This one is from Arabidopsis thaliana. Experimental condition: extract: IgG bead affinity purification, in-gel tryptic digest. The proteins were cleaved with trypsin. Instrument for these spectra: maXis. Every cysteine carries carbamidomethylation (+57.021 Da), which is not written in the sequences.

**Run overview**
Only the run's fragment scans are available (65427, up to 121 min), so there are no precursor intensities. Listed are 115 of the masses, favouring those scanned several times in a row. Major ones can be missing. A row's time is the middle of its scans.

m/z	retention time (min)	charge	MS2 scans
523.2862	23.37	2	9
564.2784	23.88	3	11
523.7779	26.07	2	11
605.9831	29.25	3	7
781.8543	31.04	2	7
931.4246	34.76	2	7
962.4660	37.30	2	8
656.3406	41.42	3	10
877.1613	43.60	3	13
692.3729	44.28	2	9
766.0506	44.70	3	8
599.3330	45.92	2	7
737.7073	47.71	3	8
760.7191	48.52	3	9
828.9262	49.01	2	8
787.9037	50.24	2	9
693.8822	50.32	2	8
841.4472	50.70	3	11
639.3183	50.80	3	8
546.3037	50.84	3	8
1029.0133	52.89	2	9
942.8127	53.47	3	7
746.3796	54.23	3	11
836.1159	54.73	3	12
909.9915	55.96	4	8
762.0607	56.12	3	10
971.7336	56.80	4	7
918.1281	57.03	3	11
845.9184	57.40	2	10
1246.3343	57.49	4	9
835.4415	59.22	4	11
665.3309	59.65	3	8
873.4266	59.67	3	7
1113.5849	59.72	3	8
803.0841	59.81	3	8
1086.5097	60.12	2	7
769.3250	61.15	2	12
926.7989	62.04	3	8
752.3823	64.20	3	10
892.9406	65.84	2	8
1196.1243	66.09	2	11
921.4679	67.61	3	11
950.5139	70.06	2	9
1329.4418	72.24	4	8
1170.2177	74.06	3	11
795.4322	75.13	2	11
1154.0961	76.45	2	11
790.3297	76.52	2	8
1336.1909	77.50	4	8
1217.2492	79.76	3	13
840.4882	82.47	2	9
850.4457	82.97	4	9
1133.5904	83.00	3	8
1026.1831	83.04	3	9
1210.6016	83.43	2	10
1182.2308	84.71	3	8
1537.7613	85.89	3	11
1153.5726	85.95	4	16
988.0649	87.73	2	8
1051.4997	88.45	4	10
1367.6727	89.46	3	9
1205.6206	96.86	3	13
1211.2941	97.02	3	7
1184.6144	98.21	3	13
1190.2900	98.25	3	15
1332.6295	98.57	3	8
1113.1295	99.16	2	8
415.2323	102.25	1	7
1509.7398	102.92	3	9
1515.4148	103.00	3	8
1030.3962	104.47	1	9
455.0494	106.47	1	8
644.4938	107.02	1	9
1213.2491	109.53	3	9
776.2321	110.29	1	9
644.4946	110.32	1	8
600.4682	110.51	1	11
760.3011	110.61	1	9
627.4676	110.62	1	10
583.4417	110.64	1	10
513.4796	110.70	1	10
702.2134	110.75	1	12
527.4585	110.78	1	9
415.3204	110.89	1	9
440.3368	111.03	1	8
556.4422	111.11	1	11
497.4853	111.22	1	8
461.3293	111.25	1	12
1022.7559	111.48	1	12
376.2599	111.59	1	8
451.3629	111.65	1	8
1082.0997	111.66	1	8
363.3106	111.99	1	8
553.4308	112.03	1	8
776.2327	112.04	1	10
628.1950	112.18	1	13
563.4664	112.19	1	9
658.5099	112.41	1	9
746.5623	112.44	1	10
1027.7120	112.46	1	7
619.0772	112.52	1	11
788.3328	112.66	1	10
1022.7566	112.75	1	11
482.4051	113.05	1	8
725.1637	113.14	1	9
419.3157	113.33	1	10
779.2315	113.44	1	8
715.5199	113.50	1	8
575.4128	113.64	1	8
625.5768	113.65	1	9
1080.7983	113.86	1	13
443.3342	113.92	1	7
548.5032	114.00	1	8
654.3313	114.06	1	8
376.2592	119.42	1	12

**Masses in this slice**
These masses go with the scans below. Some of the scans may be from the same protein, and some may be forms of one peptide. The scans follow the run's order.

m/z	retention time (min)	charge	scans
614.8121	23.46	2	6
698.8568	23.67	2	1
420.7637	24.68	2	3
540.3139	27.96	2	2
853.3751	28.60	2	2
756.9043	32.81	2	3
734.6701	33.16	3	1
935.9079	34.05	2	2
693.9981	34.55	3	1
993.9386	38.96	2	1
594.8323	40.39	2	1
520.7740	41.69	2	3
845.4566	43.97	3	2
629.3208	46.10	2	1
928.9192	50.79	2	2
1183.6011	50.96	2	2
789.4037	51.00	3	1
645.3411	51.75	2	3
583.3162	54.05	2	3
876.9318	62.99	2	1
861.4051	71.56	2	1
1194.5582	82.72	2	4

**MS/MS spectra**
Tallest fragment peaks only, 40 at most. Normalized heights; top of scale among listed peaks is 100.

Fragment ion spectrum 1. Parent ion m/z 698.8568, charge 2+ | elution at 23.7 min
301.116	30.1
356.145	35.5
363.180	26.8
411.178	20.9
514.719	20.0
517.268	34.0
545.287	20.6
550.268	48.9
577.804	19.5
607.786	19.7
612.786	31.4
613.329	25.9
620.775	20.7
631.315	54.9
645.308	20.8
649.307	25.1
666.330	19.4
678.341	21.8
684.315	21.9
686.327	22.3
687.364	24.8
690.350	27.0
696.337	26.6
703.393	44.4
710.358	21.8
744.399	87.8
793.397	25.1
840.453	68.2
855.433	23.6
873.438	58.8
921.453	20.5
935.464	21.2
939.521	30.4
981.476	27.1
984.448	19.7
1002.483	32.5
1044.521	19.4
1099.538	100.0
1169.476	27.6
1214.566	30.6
Proposed peptide: GNASQVHQLVGMR [0.99]
Marked peaks:
- 840.45: y7+
- 703.39: y6+
- 939.52: y8+
- 690.35: prec-NH3++
- 363.18: y3+
- 613.33: y11++
- 935.46: b9+
- 577.80: y10++

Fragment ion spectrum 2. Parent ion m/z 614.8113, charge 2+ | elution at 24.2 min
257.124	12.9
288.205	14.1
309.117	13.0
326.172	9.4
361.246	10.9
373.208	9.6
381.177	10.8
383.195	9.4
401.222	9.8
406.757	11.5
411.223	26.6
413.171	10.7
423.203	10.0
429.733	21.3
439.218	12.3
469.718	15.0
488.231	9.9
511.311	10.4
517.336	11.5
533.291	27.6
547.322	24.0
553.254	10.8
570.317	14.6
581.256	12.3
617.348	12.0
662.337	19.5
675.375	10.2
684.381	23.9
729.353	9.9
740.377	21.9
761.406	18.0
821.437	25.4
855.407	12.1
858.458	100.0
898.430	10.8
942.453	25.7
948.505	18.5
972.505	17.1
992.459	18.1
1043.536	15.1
Proposed peptide: GQANPVEGDTLK [0.99]
Marked peaks:
- 858.46: y8+
- 533.29: y5+
- 429.73: y8++
- 662.34: y6+
- 761.41: y7+
- 972.51: y9+
- 1043.54: y10+
- 257.12: b3+
- 361.25: y3+
- 326.17: int PVE
- 383.20: int PVEG

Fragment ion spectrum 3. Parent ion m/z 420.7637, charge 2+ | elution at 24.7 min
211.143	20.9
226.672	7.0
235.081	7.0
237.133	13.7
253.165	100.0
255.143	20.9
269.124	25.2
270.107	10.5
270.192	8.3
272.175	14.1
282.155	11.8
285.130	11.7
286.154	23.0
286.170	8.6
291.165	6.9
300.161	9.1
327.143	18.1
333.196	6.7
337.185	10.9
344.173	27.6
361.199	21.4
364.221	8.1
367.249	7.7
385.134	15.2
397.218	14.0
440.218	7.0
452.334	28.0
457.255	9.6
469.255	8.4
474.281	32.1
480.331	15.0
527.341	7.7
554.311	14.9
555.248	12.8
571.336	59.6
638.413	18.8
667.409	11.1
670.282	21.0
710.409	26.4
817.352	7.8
Proposed peptide: unassigned

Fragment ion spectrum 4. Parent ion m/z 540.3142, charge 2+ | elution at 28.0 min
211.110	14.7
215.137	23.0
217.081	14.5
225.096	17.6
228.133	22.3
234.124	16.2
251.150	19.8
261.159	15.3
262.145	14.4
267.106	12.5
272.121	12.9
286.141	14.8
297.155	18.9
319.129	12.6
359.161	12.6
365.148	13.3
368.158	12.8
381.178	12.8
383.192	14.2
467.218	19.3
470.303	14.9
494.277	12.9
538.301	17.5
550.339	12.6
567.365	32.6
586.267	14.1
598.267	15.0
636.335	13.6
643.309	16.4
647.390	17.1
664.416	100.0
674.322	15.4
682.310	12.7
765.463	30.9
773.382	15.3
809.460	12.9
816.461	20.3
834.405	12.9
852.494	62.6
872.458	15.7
Proposed peptide: NLSTPPPVVR [0.99]
Marked peaks:
- 664.42: y6+
- 852.49: y8+
- 567.37: y5+
- 765.46: y7+
- 228.13: b2+
- 297.16: b3-H2O+
- 647.39: y6-NH3+
- 470.30: y4+
- 286.14: int STP
- 211.11: b2-NH3+
- 383.19: int STPP
- 550.34: y5-NH3+

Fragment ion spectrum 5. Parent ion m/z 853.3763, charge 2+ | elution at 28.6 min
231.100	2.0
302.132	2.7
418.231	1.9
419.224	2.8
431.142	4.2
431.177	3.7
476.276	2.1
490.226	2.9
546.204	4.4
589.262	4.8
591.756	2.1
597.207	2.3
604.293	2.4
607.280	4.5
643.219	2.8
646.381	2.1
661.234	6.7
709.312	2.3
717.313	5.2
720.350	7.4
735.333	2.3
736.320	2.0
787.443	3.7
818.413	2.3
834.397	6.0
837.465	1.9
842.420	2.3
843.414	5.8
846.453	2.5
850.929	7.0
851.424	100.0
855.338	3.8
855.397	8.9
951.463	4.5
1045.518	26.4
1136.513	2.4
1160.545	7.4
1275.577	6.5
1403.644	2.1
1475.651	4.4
Proposed peptide: TEAEDDPEVDSVAGGSK [0.90]
Marked peaks:
- 1045.52: y11+
- 720.35: y8+
- 1160.55: y12+
- 661.23: b6+
- 1275.58: y13+
- 546.20: b5+
- 1475.65: y15+
- 431.14: int AEDD
- 431.18: b4+
- 643.22: b6-H2O+
- 419.22: y5+
- 302.13: b3+
- 231.10: b2+

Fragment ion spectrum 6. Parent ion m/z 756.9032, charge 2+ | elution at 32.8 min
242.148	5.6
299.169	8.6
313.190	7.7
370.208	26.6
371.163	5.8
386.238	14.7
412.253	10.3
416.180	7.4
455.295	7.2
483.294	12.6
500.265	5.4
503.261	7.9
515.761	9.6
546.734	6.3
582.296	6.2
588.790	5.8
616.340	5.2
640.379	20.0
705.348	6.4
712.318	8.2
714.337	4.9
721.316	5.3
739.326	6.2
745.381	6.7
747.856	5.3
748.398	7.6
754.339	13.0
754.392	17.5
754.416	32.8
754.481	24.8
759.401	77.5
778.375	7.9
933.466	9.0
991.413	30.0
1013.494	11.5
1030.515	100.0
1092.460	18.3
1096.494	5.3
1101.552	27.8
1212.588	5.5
Proposed peptide: IGIQAPSTEINNQK [0.90]
Marked peaks:
- 1030.52: y9+
- 1101.55: y10+
- 370.21: int GIQA
- 483.29: b5+
- 1013.49: y9-NH3+
- 412.25: b4+
- 515.76: y9++
- 933.47: y8+
- 299.17: int GIQ
- 503.26: y4+
- 748.40: prec-NH3++
- 455.30: a5+
- 745.38: y6+
- 1212.59: y11-NH3+
- 616.34: y5+

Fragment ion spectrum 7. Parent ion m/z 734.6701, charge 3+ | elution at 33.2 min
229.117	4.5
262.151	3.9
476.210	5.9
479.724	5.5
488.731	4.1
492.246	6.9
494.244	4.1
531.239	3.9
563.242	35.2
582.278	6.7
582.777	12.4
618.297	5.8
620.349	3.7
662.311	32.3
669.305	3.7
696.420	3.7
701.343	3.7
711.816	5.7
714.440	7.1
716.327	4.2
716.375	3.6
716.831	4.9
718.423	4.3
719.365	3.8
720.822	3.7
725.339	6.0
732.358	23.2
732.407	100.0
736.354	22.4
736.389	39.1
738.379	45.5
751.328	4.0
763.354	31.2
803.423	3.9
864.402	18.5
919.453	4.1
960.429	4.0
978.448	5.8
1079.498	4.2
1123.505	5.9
Proposed peptide: SKFESWTQETNTTVSEDGR [0.90]
Marked peaks:
- 563.24: y5+
- 662.31: y6+
- 763.35: y7+
- 864.40: y8+
- 492.25: b4+
- 1123.51: b9+
- 476.21: y4+
- 978.45: y9+
- 711.82: b12-NH3++
- 1079.50: y10+
- 488.73: b8-H2O++
- 960.43: y9-H2O+

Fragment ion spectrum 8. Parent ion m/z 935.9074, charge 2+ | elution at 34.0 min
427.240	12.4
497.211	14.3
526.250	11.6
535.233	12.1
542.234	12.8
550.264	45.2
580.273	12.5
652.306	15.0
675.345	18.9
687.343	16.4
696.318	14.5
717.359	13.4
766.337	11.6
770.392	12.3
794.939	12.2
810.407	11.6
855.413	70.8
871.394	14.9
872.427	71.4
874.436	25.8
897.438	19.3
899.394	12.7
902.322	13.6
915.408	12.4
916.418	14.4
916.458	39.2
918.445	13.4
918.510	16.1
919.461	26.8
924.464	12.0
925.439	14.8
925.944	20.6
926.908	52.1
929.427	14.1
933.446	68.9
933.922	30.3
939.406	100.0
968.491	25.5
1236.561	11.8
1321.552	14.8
Proposed peptide: EGVEDEEDLPAHPYDR [0.90]
Marked peaks:
- 855.41: y7+
- 926.91: prec-H2O++
- 550.26: y4+
- 968.49: y8+
- 871.39: y15++
- 1321.55: b12+

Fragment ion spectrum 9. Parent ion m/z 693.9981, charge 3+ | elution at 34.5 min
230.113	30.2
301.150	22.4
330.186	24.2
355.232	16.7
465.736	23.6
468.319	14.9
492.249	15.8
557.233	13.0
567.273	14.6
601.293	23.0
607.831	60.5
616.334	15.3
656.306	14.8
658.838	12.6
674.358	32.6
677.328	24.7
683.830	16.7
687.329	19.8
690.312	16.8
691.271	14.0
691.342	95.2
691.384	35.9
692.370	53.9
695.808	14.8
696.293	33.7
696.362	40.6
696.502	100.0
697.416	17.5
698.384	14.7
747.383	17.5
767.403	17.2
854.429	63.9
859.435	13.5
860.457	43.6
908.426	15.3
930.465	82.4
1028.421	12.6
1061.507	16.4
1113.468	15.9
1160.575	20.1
Proposed peptide: MLHQSSDAENISSYTLQR [0.60]
Marked peaks:
- 854.43: y7+
- 767.40: y6+
- 690.31: y12-NH3++
- 1113.47: b10+
- 557.23: b10++

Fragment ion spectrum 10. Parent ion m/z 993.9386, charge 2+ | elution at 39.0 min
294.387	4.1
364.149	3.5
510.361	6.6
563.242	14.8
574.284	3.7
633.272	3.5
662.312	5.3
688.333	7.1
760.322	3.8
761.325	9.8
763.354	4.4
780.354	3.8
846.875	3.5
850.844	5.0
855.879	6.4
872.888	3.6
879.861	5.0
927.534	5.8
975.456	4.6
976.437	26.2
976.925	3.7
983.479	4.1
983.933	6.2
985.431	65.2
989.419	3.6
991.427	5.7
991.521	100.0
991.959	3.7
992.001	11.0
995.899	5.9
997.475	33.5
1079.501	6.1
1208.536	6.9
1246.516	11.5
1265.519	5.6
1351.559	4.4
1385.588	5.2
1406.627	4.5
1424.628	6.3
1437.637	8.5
Compared with scan 7, the neutral mass is about 215.13 Da lighter. The peaks in common include that scan's y5+, y6+, y7+ and y10+.
Proposed peptide: FESWTQETNTTVSEDGR [0.99]
Marked peaks:
- 985.43: prec-NH3++
- 563.24: y5+
- 761.33: b6-H2O+
- 1437.64: y13+
- 1208.54: y11+
- 855.88: y15++
- 1424.63: b12+
- 1079.50: y10+
- 662.31: y6+
- 1406.63: b12-H2O+
- 763.35: y7+
- 633.27: b5-H2O+
- 364.15: b3+
- 846.88: y15-H2O++

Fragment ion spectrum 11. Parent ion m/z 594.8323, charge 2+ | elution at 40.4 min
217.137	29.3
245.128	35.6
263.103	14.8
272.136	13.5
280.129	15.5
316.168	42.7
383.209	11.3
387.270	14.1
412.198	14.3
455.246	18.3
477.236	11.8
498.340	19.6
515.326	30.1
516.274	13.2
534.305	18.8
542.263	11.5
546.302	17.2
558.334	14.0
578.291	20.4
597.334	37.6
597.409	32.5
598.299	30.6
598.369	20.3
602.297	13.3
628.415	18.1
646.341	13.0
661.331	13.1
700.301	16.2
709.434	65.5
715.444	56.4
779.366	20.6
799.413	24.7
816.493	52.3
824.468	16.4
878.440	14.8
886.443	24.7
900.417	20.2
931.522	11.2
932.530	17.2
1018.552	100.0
Proposed peptide: GISDTSIQLVR [0.99]
Marked peaks:
- 1018.55: y9+
- 715.44: y6+
- 816.49: y7+
- 515.33: y4+
- 628.42: y5+
- 387.27: y3+
- 931.52: y8+

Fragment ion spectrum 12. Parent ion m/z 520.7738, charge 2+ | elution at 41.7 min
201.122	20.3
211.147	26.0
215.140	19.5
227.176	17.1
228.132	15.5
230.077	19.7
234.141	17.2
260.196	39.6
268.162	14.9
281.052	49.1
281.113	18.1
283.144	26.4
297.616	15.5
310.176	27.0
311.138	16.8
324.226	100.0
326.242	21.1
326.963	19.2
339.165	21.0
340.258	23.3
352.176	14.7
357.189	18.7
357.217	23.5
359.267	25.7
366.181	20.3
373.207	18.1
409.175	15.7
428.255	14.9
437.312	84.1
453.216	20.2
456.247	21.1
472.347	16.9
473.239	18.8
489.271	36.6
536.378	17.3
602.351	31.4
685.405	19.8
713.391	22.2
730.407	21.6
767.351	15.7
Proposed peptide: YFQLDNLK [0.98]
Marked peaks:
- 260.20: y2+
- 489.27: y4+
- 602.35: y5+
- 283.14: a2+
- 730.41: y6+
- 456.25: int LDNL
- 311.14: b2+

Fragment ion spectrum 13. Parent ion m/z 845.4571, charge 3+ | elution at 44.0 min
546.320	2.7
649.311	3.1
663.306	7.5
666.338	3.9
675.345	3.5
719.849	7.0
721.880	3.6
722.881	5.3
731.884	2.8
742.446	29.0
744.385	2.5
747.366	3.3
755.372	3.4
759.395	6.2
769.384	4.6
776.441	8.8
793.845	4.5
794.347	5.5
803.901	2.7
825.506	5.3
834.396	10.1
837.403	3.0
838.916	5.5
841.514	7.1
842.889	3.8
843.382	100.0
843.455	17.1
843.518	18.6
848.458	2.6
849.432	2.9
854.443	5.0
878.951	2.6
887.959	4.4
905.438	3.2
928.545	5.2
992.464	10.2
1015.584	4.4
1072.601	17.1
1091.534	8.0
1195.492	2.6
Proposed peptide: AVHLNQLPSSASGSLGSSVPVQGLTK [0.90]
Marked peaks:
- 742.45: y7+
- 1072.60: y11+
- 776.44: b7+
- 841.51: y8+
- 838.92: b18-NH3++
- 722.88: b15-H2O++
- 928.55: y9+
- 887.96: b19-H2O++
- 1015.58: y10+
- 666.34: b14-H2O++
- 675.35: b14++
- 731.88: b15++
- 546.32: y5+

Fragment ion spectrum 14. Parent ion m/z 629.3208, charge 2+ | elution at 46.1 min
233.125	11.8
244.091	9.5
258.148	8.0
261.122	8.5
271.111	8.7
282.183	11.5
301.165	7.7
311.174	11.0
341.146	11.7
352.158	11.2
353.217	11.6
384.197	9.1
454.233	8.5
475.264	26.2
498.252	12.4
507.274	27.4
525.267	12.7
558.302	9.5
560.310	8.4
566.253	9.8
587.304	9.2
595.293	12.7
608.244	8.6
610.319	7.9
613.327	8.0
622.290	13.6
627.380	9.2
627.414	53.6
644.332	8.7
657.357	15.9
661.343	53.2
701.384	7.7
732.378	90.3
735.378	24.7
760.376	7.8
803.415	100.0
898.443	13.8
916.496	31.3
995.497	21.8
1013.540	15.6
Proposed peptide: AGDPLAAWSAAAR as its M+1 isotope [0.85]
Marked peaks:
- 803.42: y8+
- 732.38: y7+
- 661.34: y6+
- 916.50: y9+
- 507.27: y10++
- 475.26: y5+
- 1013.54: y10+
- 525.27: b6+
- 341.15: b4+
- 353.22: int PLAA
- 282.18: int PLA
- 244.09: b3+
- 454.23: b5+

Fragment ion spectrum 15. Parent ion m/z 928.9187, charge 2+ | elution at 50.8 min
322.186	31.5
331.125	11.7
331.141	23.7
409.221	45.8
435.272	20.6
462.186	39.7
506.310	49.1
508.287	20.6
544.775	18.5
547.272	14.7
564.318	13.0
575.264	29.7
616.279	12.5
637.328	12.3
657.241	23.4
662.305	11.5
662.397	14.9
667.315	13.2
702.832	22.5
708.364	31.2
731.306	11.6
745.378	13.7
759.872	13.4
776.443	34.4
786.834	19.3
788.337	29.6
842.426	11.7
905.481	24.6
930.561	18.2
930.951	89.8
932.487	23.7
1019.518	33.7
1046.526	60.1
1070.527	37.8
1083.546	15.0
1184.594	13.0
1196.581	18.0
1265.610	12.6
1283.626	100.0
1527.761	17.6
Proposed peptide: EVDDDTYNENGVALFR [0.99]
Marked peaks:
- 1283.63: y11+
- 506.31: y4+
- 776.44: y7+
- 1019.52: y9+
- 322.19: y2+
- 905.48: y8+
- 657.24: b6-H2O+
- 435.27: y3+
- 662.40: y6+
- 1265.61: y11-H2O+
Another precursor seems to contribute: AVCMISNSTSVAEVFSR (2+), giving b3+ 331.14, y3+ 409.22, b4+ 462.19, y4+ 508.29, b5+ 575.26, y5+ 637.33, y6+ 708.36, y11+ 1196.58

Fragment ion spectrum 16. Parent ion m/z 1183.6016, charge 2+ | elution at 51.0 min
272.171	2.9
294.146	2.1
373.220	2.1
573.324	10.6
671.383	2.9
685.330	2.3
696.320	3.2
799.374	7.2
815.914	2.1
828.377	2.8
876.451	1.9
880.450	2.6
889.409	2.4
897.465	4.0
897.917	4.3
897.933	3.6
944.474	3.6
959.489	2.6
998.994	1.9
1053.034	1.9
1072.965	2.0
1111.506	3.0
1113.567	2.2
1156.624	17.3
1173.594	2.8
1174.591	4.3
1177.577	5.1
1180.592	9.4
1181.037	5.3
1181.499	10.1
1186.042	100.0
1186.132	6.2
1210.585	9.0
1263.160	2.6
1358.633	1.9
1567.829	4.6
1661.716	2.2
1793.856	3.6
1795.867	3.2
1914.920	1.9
Proposed peptide: AGQLWENPSQVPQSTGLPISEK [0.90]
Marked peaks:
- 1156.62: y11+
- 573.32: y5+
- 1210.59: b11+
- 799.37: b7+
- 1567.83: y15+
- 1174.59: prec-H2O++
- 1793.86: b17+
- 1111.51: b10+
- 685.33: b6+
- 998.99: y18++

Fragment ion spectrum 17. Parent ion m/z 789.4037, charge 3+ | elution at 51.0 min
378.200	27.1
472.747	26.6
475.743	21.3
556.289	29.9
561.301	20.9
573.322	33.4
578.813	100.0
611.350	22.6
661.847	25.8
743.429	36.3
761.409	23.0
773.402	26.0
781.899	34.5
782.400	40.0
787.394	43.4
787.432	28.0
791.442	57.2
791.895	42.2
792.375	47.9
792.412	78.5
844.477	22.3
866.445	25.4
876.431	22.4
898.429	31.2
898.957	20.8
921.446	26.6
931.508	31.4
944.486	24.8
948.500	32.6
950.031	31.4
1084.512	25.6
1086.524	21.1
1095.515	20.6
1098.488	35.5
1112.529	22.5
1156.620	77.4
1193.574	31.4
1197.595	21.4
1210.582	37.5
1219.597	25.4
The same neutral mass as scan 16, at another charge and at about the same time. The peaks in common include that scan's b11+, y5+ and y11+.
Proposed peptide: AGQLWENPSQVPQSTGLPISEK [0.90]
Marked peaks:
- 578.81: y11++
- 1156.62: y11+
- 1210.58: b11+
- 743.43: y7+
- 573.32: y5+
- 931.51: y9+
- 556.29: b5+
- 844.48: y8+
Another precursor seems to contribute: TYLLYCVTGEVTR (2+), giving b3+ 378.20, y5+ 561.30, y7+ 761.41, y8+ 921.45, y9+ 1084.51, y10+ 1197.60

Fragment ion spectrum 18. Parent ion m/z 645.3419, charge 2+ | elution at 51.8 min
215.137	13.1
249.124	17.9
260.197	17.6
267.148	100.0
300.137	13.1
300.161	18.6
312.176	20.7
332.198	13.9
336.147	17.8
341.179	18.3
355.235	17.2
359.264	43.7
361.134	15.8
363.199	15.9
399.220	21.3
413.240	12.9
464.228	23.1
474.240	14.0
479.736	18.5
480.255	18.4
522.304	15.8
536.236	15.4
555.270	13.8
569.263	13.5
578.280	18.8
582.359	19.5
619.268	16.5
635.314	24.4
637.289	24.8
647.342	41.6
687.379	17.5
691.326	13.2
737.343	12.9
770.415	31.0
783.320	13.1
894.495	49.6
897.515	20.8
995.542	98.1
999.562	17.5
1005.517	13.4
Proposed peptide: FFTGDSYIVLK [0.90]
Marked peaks:
- 267.15: a2+
- 995.54: y9+
- 894.50: y8+
- 359.26: y3+
- 260.20: y2+
- 361.13: int TGDS

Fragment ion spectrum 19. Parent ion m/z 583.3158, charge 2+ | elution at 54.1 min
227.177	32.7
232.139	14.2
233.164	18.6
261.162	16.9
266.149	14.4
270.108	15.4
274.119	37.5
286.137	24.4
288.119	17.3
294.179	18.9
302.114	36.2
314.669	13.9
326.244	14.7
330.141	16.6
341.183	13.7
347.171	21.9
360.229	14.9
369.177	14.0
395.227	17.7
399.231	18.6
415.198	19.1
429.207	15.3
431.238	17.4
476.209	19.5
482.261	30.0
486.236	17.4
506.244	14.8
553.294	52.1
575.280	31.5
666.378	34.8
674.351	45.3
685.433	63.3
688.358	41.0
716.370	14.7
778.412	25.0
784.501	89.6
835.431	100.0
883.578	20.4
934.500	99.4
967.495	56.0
Proposed peptide: VVDWLASTFK [0.99]
Marked peaks:
- 835.43: y7-NH3+
- 553.29: y5+
- 666.38: y6+
- 482.26: y4+
- 415.20: int DWL
- 294.18: y2+
- 395.23: y3+
- 486.24: int DWLA

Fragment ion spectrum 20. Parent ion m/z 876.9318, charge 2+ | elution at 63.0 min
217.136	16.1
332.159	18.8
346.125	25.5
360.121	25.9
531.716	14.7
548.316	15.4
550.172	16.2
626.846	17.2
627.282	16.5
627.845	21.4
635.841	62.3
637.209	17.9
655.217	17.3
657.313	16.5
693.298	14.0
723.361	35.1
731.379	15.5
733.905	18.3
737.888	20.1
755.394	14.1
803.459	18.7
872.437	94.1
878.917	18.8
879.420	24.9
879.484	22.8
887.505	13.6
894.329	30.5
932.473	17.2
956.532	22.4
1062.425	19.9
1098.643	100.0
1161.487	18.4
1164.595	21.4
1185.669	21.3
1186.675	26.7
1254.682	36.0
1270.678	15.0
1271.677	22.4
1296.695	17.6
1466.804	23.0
Proposed peptide: DSDSYSPGISLLELEK [0.60]
Marked peaks:
- 1098.64: y10+
- 1186.68: y11+ iso1
- 1185.67: y11+
- 637.21: b6-H2O+
- 655.22: b6+
- 550.17: b5-H2O+

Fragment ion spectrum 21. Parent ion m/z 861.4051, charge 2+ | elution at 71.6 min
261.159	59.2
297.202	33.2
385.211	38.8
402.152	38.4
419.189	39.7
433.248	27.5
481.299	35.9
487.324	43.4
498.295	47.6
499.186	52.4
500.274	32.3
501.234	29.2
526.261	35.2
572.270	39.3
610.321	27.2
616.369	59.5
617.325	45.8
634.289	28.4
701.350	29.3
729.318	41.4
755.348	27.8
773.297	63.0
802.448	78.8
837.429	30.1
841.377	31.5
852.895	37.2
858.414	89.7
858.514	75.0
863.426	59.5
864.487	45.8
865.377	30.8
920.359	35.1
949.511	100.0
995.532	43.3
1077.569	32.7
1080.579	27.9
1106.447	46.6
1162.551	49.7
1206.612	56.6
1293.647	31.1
Proposed peptide: [Delta:H(2)C(2)]-EGSESEQFWELLGGK [0.70]
Marked peaks:
- 949.51: y8+
- 802.45: y7+
- 773.30: b7+
- 616.37: y6+
- 261.16: y3+
- 1206.61: y10+
- 1106.45: b9+
- 487.32: y5+
- 852.90: prec-NH3++
- 920.36: b8+
- 1077.57: y9+
- 1293.65: y11+

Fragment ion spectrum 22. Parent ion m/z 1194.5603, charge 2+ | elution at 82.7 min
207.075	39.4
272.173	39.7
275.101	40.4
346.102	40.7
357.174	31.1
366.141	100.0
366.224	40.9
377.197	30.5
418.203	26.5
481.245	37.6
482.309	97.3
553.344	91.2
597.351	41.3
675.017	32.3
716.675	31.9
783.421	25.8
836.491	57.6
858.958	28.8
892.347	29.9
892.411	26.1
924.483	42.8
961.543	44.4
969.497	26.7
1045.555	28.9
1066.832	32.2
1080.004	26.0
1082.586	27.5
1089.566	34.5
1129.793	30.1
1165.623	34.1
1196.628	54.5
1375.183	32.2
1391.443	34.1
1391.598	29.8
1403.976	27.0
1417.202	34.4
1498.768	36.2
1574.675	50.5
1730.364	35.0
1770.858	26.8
Proposed peptide: LMADADSGEFWGFFGGFAPLPR [0.90]
Marked peaks:
- 482.31: y4+
- 553.34: y5+
- 1574.68: b14+
- 961.54: y9+
- 272.17: y2+
- 1498.77: y13+
- 1165.62: y11+

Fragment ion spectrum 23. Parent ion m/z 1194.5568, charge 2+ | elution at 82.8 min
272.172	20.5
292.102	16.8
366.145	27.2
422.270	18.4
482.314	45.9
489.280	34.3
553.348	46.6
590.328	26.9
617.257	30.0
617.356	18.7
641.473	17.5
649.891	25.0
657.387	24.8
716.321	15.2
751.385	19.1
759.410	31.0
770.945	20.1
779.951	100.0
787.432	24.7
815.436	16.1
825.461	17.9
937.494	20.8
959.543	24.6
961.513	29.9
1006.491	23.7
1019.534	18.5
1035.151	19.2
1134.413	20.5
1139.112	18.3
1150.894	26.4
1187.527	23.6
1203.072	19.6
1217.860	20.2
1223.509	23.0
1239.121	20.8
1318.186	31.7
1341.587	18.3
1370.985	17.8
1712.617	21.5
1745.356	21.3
The same precursor as scan 22 and at about the same time. Recurring here: scan 22's y2+, y4+ and y5+.
Proposed peptide: LMADADSGEFWGFFGGFAPLPR [0.90]
Marked peaks:
- 553.35: y5+
- 482.31: y4+
- 617.26: b6+
- 961.51: y9+
- 1223.51: b11+
- 272.17: y2+

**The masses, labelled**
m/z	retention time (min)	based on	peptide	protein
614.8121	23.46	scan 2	GQANPVEGDTLK	VLN4
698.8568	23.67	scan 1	GNASQVHQLVGMR	rpoC2
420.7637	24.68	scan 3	unknown	-
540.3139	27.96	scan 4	NLSTPPPVVR	VLN4
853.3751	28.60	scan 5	TEAEDDPEVDSVAGGSK	Calcium-dependent lipid-binding family protein (A0A1P8AMQ1)
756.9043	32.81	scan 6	IGIQAPSTEINNQK	hypothetical protein (A0A178UC79)
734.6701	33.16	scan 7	SKFESWTQETNTTVSEDGR	VLN4
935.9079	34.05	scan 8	EGVEDEEDLPAHPYDR	VLN4
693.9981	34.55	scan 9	MLHQSSDAENISSYTLQR (uncertain)	Calcium-dependent lipid-binding family protein (A0A1P8AMQ1), if the peptide is right
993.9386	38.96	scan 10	FESWTQETNTTVSEDGR	VLN4
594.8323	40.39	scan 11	GISDTSIQLVR	rpoC2
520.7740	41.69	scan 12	YFQLDNLK	rpoC2
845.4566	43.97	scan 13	AVHLNQLPSSASGSLGSSVPVQGLTK	hypothetical protein (A0A178UC79)
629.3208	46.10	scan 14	AGDPLAAWSAAAR as its M+1 isotope	TRS120
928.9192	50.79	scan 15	EVDDDTYNENGVALFR	VLN4
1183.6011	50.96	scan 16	AGQLWENPSQVPQSTGLPISEK	hypothetical protein (A0A178UC79)
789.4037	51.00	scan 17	AGQLWENPSQVPQSTGLPISEK	hypothetical protein (A0A178UC79)
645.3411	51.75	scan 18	FFTGDSYIVLK	VLN4 (or a close relative)
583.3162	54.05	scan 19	VVDWLASTFK	HSP70-7
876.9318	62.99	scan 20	DSDSYSPGISLLELEK (uncertain)	Calcium-dependent lipid-binding family protein (A0A1P8AMQ1), if the peptide is right
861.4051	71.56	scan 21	[Delta:H(2)C(2)]-EGSESEQFWELLGGK (uncertain)	VLN4 (or a close relative), if the peptide is right
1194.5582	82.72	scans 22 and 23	LMADADSGEFWGFFGGFAPLPR	VLN4

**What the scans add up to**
- Scans 1, 11 and 12: 3 peptides of DNA-directed RNA polymerase subunit beta'' (rpoC2, P56764). These scans cover residues 138-150, 824-834 and 1001-1008 of its 1376 residues.
- Scans 2, 4, 7, 8, 10, 15, 18, 22 and 23: 8 peptides of Villin-4 (VLN4, O65570). These scans cover residues 42-52, 218-239, 262-273, 339-357, 508-523, 804-813 and 904-919 of its 974 residues. 1 of the peptides could also come from a close relative. Scan 21 may belong here too.
- Scans 6, 13, 16 and 17: 3 peptides of hypothetical protein (AXX17_At5g41110, A0A178UC79). These scans cover residues 118-139, 254-267 and 274-299 of its 818 residues.